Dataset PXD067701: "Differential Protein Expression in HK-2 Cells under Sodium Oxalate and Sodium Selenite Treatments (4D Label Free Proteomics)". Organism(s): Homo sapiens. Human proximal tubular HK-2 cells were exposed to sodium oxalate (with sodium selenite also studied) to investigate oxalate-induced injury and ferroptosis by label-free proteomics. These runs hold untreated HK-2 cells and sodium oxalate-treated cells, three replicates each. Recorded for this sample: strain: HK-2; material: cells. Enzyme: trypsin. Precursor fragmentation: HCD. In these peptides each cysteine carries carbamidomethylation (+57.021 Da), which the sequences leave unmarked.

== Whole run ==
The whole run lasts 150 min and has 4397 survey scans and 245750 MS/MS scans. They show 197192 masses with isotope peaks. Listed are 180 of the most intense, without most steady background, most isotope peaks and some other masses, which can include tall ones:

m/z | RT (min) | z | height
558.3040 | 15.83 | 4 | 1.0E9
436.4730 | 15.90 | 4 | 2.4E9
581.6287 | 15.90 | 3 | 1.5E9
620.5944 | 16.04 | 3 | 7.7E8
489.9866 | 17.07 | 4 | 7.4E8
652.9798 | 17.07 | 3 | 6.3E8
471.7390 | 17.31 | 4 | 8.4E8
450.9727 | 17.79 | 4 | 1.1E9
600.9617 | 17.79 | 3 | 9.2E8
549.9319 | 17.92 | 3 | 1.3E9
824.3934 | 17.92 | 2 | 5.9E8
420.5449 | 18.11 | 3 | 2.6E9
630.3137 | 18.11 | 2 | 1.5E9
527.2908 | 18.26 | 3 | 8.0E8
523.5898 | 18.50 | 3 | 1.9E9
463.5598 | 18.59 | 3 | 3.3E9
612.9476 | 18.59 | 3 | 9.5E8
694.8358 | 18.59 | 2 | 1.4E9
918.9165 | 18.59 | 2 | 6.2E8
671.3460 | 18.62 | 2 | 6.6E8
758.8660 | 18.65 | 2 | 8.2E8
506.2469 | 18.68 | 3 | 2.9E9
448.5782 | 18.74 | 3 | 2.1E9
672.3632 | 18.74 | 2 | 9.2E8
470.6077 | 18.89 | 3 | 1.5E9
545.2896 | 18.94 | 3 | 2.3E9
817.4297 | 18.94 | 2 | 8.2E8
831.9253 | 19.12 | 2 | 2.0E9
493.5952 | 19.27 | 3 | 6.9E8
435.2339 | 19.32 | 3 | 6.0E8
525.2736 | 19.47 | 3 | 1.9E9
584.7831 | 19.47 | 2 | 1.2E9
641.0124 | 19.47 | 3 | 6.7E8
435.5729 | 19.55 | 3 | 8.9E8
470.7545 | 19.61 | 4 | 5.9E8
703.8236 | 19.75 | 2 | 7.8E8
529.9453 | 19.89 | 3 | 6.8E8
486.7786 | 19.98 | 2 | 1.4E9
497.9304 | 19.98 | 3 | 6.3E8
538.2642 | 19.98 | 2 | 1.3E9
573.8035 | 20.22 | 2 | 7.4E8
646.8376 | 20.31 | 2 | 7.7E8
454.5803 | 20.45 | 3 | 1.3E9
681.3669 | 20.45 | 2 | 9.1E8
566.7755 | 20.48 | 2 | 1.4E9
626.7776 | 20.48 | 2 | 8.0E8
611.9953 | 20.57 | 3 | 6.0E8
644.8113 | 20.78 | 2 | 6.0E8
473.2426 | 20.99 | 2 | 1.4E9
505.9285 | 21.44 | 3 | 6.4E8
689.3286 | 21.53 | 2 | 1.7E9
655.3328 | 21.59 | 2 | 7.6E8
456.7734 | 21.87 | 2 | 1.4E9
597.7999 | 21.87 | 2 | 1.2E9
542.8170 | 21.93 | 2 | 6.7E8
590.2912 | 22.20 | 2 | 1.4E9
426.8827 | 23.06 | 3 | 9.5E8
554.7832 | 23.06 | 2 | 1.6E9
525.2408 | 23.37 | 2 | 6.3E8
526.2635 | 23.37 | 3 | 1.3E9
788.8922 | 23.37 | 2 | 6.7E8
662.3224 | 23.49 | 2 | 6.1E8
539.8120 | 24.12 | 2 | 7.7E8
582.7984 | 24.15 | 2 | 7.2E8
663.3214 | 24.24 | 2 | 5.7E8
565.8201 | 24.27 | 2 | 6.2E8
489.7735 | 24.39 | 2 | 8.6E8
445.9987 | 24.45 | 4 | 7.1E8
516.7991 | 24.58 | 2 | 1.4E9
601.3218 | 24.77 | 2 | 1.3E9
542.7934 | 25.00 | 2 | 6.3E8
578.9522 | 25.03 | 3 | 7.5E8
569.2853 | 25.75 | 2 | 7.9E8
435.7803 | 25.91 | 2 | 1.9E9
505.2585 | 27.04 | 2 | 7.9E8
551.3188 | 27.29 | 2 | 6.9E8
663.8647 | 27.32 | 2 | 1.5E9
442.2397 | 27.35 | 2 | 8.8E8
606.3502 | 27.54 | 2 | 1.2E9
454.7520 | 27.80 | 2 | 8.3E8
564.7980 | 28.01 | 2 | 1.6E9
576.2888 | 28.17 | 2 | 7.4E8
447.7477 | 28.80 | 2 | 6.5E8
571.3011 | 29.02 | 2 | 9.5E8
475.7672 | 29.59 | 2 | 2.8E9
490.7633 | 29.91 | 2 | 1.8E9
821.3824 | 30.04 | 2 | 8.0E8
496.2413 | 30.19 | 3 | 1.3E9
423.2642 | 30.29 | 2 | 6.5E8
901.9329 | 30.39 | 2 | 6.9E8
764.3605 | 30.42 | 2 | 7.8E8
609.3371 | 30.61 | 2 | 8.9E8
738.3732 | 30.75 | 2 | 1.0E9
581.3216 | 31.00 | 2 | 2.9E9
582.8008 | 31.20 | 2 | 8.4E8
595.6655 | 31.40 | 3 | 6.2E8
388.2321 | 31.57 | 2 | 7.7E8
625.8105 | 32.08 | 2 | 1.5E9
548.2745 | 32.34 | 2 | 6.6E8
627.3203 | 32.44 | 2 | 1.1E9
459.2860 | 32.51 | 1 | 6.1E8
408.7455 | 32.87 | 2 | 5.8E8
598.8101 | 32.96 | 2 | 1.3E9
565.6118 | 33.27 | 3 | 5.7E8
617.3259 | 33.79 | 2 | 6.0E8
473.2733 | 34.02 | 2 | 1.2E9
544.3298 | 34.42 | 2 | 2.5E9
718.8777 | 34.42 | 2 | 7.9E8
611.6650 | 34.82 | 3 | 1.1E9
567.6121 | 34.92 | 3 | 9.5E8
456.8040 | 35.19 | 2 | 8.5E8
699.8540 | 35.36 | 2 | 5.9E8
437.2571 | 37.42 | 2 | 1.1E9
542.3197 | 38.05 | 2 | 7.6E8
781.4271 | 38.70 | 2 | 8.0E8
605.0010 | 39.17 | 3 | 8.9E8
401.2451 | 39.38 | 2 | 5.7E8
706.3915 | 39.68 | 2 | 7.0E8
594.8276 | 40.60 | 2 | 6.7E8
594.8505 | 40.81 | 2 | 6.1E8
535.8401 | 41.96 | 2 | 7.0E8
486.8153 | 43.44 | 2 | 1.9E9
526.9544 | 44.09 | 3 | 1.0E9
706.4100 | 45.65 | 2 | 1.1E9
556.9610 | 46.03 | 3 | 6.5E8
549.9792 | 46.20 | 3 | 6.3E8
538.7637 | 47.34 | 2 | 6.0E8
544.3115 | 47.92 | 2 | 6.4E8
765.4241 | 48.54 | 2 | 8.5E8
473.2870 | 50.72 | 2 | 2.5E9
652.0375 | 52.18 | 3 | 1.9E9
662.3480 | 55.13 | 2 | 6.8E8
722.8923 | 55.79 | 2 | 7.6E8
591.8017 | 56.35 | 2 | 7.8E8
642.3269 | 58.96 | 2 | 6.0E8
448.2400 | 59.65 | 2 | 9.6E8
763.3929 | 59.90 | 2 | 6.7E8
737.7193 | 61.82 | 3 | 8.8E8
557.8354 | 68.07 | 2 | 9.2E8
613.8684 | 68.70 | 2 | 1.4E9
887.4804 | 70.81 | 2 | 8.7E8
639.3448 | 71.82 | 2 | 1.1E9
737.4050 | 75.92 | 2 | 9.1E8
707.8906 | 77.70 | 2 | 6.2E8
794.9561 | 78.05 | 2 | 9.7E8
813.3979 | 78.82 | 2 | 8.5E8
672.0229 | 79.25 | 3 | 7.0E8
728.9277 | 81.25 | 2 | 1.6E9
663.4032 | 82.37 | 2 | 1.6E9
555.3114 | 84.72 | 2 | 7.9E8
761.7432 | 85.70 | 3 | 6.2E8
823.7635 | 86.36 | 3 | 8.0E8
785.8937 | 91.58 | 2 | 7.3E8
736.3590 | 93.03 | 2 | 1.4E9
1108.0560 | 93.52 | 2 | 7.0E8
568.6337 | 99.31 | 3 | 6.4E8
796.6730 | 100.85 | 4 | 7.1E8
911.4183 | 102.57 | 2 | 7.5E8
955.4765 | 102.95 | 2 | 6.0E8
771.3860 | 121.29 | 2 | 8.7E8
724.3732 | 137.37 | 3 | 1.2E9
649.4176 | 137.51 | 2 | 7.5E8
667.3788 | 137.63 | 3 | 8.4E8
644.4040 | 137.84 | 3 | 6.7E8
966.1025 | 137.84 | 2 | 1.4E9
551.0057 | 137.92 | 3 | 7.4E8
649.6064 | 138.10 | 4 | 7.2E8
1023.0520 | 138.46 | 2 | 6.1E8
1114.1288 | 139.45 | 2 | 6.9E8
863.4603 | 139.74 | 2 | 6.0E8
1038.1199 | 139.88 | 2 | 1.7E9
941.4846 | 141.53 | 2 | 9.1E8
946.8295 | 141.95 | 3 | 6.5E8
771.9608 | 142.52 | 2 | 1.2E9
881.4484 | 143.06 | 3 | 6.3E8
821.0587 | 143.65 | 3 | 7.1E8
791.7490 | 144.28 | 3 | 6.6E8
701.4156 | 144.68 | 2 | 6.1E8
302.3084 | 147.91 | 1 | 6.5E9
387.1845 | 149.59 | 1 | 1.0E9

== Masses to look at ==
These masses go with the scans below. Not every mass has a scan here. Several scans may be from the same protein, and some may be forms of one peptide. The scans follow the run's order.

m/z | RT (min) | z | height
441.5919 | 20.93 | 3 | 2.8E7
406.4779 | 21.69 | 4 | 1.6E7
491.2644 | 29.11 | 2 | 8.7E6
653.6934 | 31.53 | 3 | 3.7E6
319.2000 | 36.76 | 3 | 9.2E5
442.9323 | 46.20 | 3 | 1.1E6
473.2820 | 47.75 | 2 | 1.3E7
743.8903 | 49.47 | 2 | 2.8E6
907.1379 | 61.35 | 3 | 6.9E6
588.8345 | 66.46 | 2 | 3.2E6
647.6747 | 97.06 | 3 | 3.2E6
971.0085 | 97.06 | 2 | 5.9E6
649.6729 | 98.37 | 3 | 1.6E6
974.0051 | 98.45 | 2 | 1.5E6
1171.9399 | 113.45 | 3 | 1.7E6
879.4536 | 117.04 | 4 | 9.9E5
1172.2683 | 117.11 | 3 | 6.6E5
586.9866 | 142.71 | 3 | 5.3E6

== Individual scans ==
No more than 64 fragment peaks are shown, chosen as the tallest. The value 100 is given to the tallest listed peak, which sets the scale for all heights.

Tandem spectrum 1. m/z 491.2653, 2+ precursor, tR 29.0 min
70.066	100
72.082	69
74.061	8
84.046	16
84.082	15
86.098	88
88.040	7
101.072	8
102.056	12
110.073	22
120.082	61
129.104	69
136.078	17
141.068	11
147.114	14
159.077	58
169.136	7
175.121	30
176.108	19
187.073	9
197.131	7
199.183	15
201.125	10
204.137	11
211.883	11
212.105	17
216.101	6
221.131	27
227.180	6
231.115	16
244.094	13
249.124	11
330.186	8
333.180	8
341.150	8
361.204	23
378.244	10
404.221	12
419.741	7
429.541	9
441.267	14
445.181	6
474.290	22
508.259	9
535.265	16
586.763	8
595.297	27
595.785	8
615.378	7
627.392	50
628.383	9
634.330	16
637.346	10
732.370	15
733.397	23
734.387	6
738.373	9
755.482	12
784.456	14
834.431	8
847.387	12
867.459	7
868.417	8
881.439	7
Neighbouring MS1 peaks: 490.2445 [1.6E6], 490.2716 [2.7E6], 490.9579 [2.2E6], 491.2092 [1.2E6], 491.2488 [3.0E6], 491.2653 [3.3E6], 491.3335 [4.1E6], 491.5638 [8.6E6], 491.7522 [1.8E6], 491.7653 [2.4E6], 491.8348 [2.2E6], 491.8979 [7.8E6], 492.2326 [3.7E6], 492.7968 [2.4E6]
Marked peaks: 147.114 -> y1+ +K | 204.137 -> y2+ +G | 333.180 -> y3+ +E | 404.221 -> y4+ +A | 535.265 -> y5+ +M | 634.330 -> y6+ +V | 733.397 -> y7+ +V | 249.124 -> b2+ +FT | 129.104 -> y1-H2O+ | 231.115 -> b2-H2O+ | 330.186 -> b3-H2O+ | 221.131 -> a2+ | 72.082 -> immonium V | 74.061 -> immonium T | 84.046 -> immonium E-H2O | 84.082 -> immonium K-NH3 | 102.056 -> immonium E | 120.082 -> immonium F
Assignment: FTVVMAEGK (0.99)

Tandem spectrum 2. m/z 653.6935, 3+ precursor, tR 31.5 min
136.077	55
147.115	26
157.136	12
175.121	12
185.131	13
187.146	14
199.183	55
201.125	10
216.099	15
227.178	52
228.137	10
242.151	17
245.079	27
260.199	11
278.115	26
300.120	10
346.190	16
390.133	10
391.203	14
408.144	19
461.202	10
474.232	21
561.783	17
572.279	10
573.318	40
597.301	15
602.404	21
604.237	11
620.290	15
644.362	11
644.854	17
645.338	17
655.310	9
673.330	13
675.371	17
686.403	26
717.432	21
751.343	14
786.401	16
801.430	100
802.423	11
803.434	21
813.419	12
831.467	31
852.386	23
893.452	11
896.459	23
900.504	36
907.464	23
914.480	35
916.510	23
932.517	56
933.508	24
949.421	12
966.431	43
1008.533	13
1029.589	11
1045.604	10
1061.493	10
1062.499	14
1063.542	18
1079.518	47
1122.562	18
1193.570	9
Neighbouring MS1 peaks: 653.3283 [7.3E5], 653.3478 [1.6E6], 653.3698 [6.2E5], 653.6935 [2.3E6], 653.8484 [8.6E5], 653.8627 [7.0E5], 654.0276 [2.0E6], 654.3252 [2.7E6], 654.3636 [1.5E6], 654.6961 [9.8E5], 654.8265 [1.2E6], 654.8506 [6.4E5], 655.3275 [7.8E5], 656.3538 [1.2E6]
Marked peaks: 147.115 -> y1+ +K | 260.199 -> y2+ +L | 187.146 -> y3++ +I | 831.467 -> y8+ | 932.517 -> y9+ +T | 1045.604 -> y10+ +I | 242.151 -> b2+ +IQ | 813.419 -> b8+ | 896.459 -> b9-H2O+
Assignment: IQDGKGDVTITNDGATILK (0.90)

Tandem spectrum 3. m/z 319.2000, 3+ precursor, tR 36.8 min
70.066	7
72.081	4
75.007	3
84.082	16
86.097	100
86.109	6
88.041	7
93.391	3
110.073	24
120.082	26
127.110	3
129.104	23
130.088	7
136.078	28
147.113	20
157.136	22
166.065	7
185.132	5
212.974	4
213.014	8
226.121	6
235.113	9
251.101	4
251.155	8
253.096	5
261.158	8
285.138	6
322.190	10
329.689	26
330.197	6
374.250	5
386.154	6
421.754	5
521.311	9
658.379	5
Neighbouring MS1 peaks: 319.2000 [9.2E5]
Marked peaks: 147.113 -> y1+ +K | 261.158 -> y2+ +N | 521.311 -> y4+ +FL | 658.379 -> y5+ +H | 329.689 -> y5++ | 421.754 -> y7++ +AL | 185.132 -> b2+ +LA | 129.104 -> y1-H2O+ | 130.088 -> y1-NH3+ | 157.136 -> a2+ | 285.138 -> HF internal | 322.190 -> ALH internal | 84.082 -> immonium K-NH3 | 86.097 -> immonium L/I | 110.073 -> immonium H | 120.082 -> immonium F
Assignment: LALHFLNK (0.99)

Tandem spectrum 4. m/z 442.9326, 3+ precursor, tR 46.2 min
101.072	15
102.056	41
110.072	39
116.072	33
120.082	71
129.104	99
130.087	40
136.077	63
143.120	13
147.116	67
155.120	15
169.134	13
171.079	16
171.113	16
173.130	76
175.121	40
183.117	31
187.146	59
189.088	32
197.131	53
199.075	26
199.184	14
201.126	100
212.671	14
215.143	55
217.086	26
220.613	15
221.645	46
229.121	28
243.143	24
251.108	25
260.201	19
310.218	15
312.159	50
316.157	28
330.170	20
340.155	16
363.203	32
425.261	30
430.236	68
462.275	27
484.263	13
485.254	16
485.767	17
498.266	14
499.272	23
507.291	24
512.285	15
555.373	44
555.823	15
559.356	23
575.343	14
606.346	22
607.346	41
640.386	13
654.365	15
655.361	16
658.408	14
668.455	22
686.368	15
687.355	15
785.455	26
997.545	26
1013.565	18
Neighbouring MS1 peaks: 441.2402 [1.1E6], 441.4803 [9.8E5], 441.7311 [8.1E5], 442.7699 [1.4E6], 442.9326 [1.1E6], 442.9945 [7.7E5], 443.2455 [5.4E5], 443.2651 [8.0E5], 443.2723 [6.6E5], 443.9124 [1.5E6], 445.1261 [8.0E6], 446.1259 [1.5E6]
Marked peaks: 147.116 -> y1+ +K | 430.236 -> y4+ +PGE | 785.455 -> y7+ +NKL | 1013.565 -> y9+ +DI | 507.291 -> y9++ | 607.346 -> y11++ +SL | 201.126 -> b2+ +LS | 129.104 -> y1-H2O+ | 130.087 -> y1-NH3+ | 316.157 -> y3-NH3+ | 183.117 -> b2-H2O+ | 173.130 -> a2+ | 102.056 -> immonium E
Assignment: LSLDINKLPGEK (0.85)

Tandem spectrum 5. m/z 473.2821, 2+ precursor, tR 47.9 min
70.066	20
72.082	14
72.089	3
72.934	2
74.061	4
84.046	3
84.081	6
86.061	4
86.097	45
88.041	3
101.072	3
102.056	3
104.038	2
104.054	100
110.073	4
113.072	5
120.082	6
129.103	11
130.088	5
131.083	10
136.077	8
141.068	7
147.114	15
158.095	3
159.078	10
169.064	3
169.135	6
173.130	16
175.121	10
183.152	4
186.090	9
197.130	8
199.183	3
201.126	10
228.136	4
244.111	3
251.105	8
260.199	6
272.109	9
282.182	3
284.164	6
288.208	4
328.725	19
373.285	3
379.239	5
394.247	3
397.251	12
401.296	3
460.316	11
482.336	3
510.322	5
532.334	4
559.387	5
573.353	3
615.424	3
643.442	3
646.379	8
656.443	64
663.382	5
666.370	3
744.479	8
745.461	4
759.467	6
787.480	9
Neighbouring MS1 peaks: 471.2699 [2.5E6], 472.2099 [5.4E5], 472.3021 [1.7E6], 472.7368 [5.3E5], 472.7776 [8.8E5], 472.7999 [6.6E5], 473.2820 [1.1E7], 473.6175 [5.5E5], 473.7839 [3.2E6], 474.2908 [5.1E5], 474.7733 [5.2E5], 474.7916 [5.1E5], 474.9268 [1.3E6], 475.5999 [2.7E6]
Marked peaks: 147.114 -> y1+ +K | 260.199 -> y2+ +L | 373.285 -> y3+ +L | 460.316 -> y4+ +S | 559.387 -> y5+ +V | 656.443 -> y6+ +P | 328.725 -> y6++ | 787.480 -> y7+ +M | 394.247 -> y7++ | 159.078 -> b2+ +GT | 129.103 -> y1-H2O+ | 130.088 -> y1-NH3+ | 141.068 -> b2-H2O+ | 272.109 -> b3-H2O+ | 131.083 -> a2+ | 169.135 -> PV-CO internal | 173.130 -> SL-CO internal | 197.130 -> PV internal | 201.126 -> SL internal | 284.164 -> PVS internal | 397.251 -> PVSL internal | 70.066 -> immonium P | 72.082 -> immonium V | 74.061 -> immonium T | 84.081 -> immonium K-NH3 | 86.097 -> immonium L/I | 104.054 -> immonium M
Assignment: GTMPVSLLK (0.99)

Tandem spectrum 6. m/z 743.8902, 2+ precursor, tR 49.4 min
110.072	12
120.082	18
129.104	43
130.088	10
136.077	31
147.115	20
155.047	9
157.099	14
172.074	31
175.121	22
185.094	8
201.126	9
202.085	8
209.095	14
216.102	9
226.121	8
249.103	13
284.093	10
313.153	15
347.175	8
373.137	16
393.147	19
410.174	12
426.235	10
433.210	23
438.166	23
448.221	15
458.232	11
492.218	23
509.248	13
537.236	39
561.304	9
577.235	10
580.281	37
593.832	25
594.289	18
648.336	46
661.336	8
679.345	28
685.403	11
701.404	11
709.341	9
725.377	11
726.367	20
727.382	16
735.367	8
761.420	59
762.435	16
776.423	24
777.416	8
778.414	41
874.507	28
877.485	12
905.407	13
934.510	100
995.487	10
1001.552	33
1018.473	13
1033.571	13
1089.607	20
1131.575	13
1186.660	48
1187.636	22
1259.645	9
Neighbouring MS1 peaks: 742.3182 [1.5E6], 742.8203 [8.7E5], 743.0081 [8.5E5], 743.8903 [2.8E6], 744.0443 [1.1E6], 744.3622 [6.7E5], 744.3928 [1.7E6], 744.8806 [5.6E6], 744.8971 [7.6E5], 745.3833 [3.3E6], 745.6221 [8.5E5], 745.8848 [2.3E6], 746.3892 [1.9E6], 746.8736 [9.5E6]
Marked peaks: 175.121 -> y1+ +R | 347.175 -> y3+ +GD | 448.221 -> y4+ +T | 561.304 -> y5+ +L | 648.336 -> y6+ +S | 761.420 -> y7+ +L | 874.507 -> y8+ +I | 1089.607 -> y10+ +SQ | 1186.660 -> y11+ +P | 593.832 -> y11++ | 172.074 -> b2+ +GN | 155.047 -> b2-NH3+ | 284.093 -> b3-NH3+ | 735.367 -> precursor-NH3++ | 313.153 -> PSQ internal
Assignment: GNEPSQILSLTGDR (0.99)

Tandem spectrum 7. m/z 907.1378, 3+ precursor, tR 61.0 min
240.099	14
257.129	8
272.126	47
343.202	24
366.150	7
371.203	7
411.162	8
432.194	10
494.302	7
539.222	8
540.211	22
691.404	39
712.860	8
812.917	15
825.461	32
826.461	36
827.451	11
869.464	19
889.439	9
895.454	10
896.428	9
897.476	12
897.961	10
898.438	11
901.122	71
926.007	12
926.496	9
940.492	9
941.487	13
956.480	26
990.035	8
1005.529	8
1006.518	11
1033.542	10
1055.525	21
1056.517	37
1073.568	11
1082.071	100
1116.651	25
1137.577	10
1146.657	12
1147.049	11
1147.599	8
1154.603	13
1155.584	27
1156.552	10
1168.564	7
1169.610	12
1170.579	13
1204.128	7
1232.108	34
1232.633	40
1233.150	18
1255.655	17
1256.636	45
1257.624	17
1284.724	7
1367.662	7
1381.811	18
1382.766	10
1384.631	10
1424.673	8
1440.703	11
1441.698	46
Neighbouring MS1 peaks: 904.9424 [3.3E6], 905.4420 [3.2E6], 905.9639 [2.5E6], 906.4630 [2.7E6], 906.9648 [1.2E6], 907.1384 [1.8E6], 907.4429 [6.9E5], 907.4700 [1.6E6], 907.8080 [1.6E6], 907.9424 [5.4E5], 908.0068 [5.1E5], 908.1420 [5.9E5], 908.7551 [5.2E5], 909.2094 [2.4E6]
Marked peaks: 896.428 -> y7+ | 712.860 -> y12++ | 812.917 -> y14++ +SL | 869.464 -> y15++ +L | 926.007 -> y16++ +I | 990.035 -> y17++ +Q | 1033.542 -> y18++ +S | 1082.071 -> y19++ +P | 1232.108 -> y22++ +GNE | 257.129 -> b2+ +QQ | 371.203 -> y3-H2O+ | 1073.568 -> y19-NH3++ | 1137.577 -> y20-H2O++ | 240.099 -> b2-NH3+ | 411.162 -> b4-NH3+ | 539.222 -> b5-H2O+ | 540.211 -> b5-NH3+ | 901.122 -> precursor-H2O+++
Assignment: QQGNEPSQILSLTGDRVPLHCVDR (0.90)

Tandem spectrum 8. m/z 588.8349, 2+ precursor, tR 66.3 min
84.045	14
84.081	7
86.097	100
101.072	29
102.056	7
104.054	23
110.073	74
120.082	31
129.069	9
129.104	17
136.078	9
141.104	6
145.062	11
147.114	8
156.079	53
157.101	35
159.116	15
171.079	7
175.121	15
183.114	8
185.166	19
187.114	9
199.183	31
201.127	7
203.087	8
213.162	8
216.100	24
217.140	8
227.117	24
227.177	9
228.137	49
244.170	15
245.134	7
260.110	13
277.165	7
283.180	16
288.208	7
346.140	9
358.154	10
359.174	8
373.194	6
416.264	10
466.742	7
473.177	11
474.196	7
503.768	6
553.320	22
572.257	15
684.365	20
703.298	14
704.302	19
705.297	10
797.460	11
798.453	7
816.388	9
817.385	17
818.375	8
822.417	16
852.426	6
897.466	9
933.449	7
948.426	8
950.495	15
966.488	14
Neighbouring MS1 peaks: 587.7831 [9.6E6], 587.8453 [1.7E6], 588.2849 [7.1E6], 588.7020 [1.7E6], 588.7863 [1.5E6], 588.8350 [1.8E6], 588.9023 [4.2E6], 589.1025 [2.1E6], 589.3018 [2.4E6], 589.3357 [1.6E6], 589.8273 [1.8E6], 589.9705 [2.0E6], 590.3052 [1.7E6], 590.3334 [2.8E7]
Marked peaks: 147.114 -> y1+ +K | 244.170 -> y2+ +P | 822.417 -> y7+ | 950.495 -> y8+ +Q | 227.177 -> b2+ +LI | 129.104 -> y1-H2O+ | 933.449 -> y8-NH3+ | 466.742 -> y8-H2O++ | 199.183 -> a2+ | 84.045 -> immonium Q-NH3 | 84.081 -> immonium K-NH3 | 86.097 -> immonium L/I | 101.072 -> immonium Q | 120.082 -> immonium F
Assignment: LIQFCLSAPK (0.50)

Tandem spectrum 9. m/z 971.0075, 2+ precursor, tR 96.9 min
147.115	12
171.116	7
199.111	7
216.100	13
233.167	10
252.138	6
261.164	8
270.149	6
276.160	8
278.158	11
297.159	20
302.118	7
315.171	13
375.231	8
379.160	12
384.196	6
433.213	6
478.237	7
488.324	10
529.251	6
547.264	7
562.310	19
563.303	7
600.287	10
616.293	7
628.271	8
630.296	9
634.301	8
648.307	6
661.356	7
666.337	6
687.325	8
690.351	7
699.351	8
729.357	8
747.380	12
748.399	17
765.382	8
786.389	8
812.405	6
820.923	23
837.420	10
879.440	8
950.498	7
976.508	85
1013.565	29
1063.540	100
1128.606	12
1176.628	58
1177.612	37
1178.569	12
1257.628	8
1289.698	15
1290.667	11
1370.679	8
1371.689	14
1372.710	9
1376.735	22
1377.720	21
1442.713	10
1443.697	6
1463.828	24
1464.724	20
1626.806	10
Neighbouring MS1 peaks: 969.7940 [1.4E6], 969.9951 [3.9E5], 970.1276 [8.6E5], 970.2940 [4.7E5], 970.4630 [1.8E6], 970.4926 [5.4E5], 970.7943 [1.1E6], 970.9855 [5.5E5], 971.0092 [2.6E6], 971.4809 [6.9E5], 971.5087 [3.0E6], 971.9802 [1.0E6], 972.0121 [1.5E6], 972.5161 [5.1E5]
Marked peaks: 147.115 -> y1+ +K | 278.158 -> y2+ +M | 562.310 -> y5+ +NAV | 748.399 -> y7+ +SV | 879.440 -> y8+ +M | 976.508 -> y9+ +P | 1063.540 -> y10+ +S | 1176.628 -> y11+ +L | 1289.698 -> y12+ +L | 1376.735 -> y13+ +S | 1626.806 -> y15+ +YS | 315.171 -> b3+ +VSQ | 478.237 -> b4+ +Y | 765.382 -> b7+ +SSL | 297.159 -> b3-H2O+ | 547.264 -> b5-H2O+ | 634.301 -> b6-H2O+ | 747.380 -> b7-H2O+ | 171.116 -> AV internal | 216.100 -> SQ internal | 529.251 -> PMSVN internal | 600.287 -> PMSVNA internal
Assignment: VSQYSSLLSPMSVNAVMK (0.99)

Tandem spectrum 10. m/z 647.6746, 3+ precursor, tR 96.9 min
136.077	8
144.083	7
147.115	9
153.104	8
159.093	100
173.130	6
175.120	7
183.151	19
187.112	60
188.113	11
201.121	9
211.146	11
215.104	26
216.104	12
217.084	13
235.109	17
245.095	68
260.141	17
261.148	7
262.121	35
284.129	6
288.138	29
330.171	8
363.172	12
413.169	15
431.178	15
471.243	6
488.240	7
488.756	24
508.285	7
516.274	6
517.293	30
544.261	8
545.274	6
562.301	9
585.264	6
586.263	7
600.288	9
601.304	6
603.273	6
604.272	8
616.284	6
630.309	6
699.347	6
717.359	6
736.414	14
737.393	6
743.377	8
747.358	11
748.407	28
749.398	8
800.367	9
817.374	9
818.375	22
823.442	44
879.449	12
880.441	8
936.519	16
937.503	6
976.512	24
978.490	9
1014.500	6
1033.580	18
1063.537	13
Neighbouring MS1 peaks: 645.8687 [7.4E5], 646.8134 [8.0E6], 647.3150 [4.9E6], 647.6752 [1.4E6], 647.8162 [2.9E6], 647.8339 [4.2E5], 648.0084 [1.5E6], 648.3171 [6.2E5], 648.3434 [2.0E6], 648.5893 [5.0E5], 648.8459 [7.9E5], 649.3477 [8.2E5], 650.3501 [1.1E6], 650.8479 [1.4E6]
Same neutral mass as scan 9, at another charge and at about the same time. The peaks in common include that scan's y1+, y5+, y7+, y8+, y9+ and y10+.
Marked peaks: 147.115 -> y1+ +K | 562.301 -> y5+ | 748.407 -> y7+ +SV | 879.449 -> y8+ +M | 976.512 -> y9+ +P | 488.756 -> y9++ | 1063.537 -> y10+ +S | 187.112 -> b2+ +VS | 545.274 -> y5-NH3+ | 136.077 -> immonium Y
Assignment: VSQYSSLLSPMSVNAVMK (0.90)

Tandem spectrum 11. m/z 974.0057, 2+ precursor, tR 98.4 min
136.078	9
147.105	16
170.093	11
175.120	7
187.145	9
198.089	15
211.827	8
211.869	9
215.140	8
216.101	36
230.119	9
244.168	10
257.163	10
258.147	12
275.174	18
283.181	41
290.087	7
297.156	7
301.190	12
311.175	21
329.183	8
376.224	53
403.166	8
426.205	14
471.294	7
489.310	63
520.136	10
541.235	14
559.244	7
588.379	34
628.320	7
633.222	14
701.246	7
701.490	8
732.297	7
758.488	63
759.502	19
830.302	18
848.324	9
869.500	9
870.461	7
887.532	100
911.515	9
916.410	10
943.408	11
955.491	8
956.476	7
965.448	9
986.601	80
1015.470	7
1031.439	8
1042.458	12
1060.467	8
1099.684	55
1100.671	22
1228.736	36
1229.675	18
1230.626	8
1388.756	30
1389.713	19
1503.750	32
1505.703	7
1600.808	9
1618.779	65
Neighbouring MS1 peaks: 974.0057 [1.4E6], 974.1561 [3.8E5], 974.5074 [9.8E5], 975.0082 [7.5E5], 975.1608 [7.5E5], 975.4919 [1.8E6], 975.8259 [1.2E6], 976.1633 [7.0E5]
Marked peaks: 275.174 -> y2+ +QK | 376.224 -> y3+ +T | 489.310 -> y4+ +L | 588.379 -> y5+ +V | 758.488 -> y7+ +GL | 887.532 -> y8+ +E | 986.601 -> y9+ +V | 1099.684 -> y10+ +L | 1228.736 -> y11+ +E | 1388.756 -> y12+ +C | 216.101 -> b3+ +GGT | 329.183 -> b4+ +I | 559.244 -> b6+ +DD | 848.324 -> b8+ +CE | 1060.467 -> b10+ +LV | 257.163 -> y2-H2O+ | 258.147 -> y2-NH3+ | 471.294 -> y4-H2O+ | 1600.808 -> y14-H2O+ | 198.089 -> b3-H2O+ | 311.175 -> b4-H2O+ | 426.205 -> b5-H2O+ | 541.235 -> b6-H2O+ | 830.302 -> b8-H2O+ | 1042.458 -> b10-H2O+ | 301.190 -> a4+ | 187.145 -> TI-CO internal | 215.140 -> TI internal
Assignment: GGTIDDCELVEGLVLTQK (0.99)

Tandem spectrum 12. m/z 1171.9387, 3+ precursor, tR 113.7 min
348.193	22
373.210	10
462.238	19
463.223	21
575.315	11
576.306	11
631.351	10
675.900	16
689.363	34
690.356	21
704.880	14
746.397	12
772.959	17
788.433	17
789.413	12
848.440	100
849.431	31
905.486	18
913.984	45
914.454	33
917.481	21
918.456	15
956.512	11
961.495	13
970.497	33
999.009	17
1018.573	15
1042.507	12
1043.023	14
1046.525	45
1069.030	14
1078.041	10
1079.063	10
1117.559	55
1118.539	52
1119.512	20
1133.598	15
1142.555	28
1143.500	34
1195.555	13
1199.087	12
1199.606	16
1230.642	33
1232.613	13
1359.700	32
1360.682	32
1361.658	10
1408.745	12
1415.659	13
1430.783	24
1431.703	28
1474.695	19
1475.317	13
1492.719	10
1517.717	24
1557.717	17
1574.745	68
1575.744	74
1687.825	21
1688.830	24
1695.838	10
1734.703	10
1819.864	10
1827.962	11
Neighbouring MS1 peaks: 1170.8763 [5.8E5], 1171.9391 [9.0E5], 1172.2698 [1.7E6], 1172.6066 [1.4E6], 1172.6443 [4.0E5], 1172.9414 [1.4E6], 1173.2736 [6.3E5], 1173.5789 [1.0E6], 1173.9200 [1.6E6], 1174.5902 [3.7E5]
Marked peaks: 348.193 -> y4+ | 462.238 -> y5+ +N | 575.315 -> y6+ +L | 689.363 -> y7+ +N | 788.433 -> y8+ +V | 917.481 -> y9+ +E | 1046.525 -> y10+ +E | 1117.559 -> y11+ +A | 1230.642 -> y12+ +L | 1359.700 -> y13+ +E | 1517.717 -> y15+ +SA | 1574.745 -> y16+ +G | 1687.825 -> y17+ +L | 373.210 -> b4+ | 631.351 -> b12++ | 1408.745 -> b13+ +F | 704.880 -> b13++ | 1695.838 -> b16+ +TAD | 848.440 -> b16++ | 970.497 -> b18++ +ML | 999.009 -> b19++ +G | 1042.507 -> b20++ +S | 1078.041 -> b21++ +A | 1142.555 -> b22++ +E | 1199.087 -> b23++ +L | 1557.717 -> y16-NH3+ | 1118.539 -> y22-NH3++ | 746.397 -> b14-H2O++ | 961.495 -> b18-H2O++ | 1069.030 -> b21-H2O++ | 1575.744 -> y16+ isotope | 1688.830 -> y17+ isotope
Assignment: TIGTKPVAHIDQFTADMLGSAELAEEVNLNGSGK (0.99)

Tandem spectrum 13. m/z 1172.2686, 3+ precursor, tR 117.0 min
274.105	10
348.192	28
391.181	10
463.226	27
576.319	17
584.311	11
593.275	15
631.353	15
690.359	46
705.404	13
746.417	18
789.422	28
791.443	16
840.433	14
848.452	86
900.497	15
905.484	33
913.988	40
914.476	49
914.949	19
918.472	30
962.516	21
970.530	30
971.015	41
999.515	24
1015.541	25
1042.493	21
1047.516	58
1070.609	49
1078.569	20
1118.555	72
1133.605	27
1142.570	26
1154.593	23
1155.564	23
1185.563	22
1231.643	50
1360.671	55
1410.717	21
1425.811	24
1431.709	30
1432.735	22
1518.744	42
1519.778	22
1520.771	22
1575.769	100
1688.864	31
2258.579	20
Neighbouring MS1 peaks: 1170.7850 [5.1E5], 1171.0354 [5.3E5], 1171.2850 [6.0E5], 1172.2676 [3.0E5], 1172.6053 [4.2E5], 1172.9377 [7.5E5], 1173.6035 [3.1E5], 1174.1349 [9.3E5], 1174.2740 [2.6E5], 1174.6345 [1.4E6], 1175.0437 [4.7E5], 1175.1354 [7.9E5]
Compared with scan 12, the neutral mass is about 0.99 Da heavier. Recurring here: that scan's b12++, b16++, b22++ and y4+. Moved by the same mass: scan 12's y5+ to 463.226, y7+ to 690.359, y8+ to 789.422, y9+ to 918.472, y10+ to 1047.516.
Marked peaks: 348.192 -> y4+ | 463.226 -> y5+ +N(deam) | 690.359 -> y7+ +NL | 789.422 -> y8+ +V | 918.472 -> y9+ +E | 1047.516 -> y10+ +E | 1118.555 -> y11+ +A | 1231.643 -> y12+ +L | 1360.671 -> y13+ +E | 1431.709 -> y14+ +A | 1518.744 -> y15+ +S | 1575.769 -> y16+ +G | 1688.864 -> y17+ +L | 631.353 -> b12++ | 848.452 -> b16++ | 913.988 -> b17++ +M | 970.530 -> b18++ +L | 1142.570 -> b22++ | 746.417 -> b14-H2O++
Assignment: TIGTKPVAHIDQFTADMLGSAELAEEVNLN(deam)GSGK (0.90)

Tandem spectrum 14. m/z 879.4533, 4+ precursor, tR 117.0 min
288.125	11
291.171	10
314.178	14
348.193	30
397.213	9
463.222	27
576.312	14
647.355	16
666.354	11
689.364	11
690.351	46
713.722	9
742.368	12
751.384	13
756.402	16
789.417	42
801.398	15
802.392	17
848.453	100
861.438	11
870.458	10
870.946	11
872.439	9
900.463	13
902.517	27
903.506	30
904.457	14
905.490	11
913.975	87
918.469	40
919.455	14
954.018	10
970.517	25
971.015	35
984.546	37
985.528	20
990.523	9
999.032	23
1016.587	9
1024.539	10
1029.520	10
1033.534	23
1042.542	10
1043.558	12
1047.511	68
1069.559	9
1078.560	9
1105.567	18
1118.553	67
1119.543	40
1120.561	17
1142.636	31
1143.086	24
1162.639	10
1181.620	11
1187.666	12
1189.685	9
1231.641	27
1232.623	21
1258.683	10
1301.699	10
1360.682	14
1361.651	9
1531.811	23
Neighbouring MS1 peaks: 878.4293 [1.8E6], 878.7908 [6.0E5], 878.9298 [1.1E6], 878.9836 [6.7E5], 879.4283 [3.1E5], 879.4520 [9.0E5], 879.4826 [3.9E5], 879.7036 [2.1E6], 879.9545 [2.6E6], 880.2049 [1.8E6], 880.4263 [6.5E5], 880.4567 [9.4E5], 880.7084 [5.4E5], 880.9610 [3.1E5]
Same neutral mass as scan 13, at another charge and at about the same time. Recurring here: scan 13's y5+, y7+, y8+, y9+, y10+, y11+, y12+ and y13+.
Marked peaks: 291.171 -> y3+ +SGK | 348.193 -> y4+ +G | 463.222 -> y5+ +N(deam) | 576.312 -> y6+ +L | 690.351 -> y7+ +N | 789.417 -> y8+ +V | 918.469 -> y9+ +E | 1047.511 -> y10+ +E | 1118.553 -> y11+ +A | 1231.641 -> y12+ +L | 1360.682 -> y13+ +E | 848.453 -> b16++ | 913.975 -> b17++ +M | 970.517 -> b18++ +L | 999.032 -> b19++ +G | 666.354 -> b19+++ | 1042.542 -> b20++ +S | 900.463 -> y9-H2O+ | 990.523 -> b19-NH3++ | 1033.534 -> b20-H2O++ | 1069.559 -> b21-NH3++ | 288.125 -> TAD internal | 314.178 -> AEL internal | 971.015 -> b18++ isotope
Assignment: TIGTKPVAHIDQFTADMLGSAELAEEVNLN(deam)GSGK (0.90)

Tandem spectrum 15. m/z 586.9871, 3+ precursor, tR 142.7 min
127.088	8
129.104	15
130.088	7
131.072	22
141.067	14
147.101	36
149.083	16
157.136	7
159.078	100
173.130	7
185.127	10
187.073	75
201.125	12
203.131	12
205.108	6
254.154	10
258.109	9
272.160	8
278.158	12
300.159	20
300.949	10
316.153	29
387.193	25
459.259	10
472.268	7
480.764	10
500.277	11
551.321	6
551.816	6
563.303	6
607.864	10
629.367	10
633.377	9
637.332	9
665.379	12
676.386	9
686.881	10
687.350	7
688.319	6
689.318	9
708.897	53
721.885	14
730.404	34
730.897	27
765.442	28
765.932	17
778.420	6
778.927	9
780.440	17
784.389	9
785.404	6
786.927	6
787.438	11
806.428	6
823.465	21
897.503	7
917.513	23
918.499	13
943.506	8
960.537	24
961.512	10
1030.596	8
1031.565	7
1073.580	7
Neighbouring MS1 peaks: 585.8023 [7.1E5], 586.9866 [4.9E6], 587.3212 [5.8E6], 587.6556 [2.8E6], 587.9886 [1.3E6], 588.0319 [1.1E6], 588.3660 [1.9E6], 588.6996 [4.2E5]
Marked peaks: none made
Assignment: unassigned

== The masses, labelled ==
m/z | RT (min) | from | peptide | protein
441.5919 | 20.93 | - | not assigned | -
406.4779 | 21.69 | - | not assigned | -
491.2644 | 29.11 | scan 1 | FTVVMAEGK | PHLDA1
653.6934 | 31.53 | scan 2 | IQDGKGDVTITNDGATILK | CCT4
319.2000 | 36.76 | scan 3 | LALHFLNK | CCT4
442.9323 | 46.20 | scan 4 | LSLDINKLPGEK | BRD4 (or a close relative)
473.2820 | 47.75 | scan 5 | GTMPVSLLK | NUP43
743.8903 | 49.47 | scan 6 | GNEPSQILSLTGDR | NUP43
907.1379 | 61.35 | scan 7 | QQGNEPSQILSLTGDRVPLHCVDR | NUP43
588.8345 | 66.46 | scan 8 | LIQFCLSAPK (only a guess) | CCT4, if the peptide is right
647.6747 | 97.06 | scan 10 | VSQYSSLLSPMSVNAVMK | CCT4
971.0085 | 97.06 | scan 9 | VSQYSSLLSPMSVNAVMK | CCT4
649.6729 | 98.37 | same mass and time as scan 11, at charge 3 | GGTIDDCELVEGLVLTQK | CCT4
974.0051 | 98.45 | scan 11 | GGTIDDCELVEGLVLTQK | CCT4
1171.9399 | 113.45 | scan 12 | TIGTKPVAHIDQFTADMLGSAELAEEVNLNGSGK | CCT4
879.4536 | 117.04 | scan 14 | TIGTKPVAHIDQFTADMLGSAELAEEVNLN(deam)GSGK | CCT4
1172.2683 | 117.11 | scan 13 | TIGTKPVAHIDQFTADMLGSAELAEEVNLN(deam)GSGK | CCT4
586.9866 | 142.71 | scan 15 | not assigned | -

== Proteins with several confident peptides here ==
- Scans 2, 3, 9, 10, 11, 12, 13 and 14: 5 peptides of T-complex protein 1 subunit delta (CCT4, P50991). These scans cover residues 61-79, 176-193, 215-232, 312-319 and 339-372 of its 539 residues. Scan 8 may belong here too.
- Scans 5, 6 and 7: 3 peptides of Nucleoporin Nup43 (NUP43, Q8NFH3). These scans cover residues 202-225 and 250-258 of its 380 residues.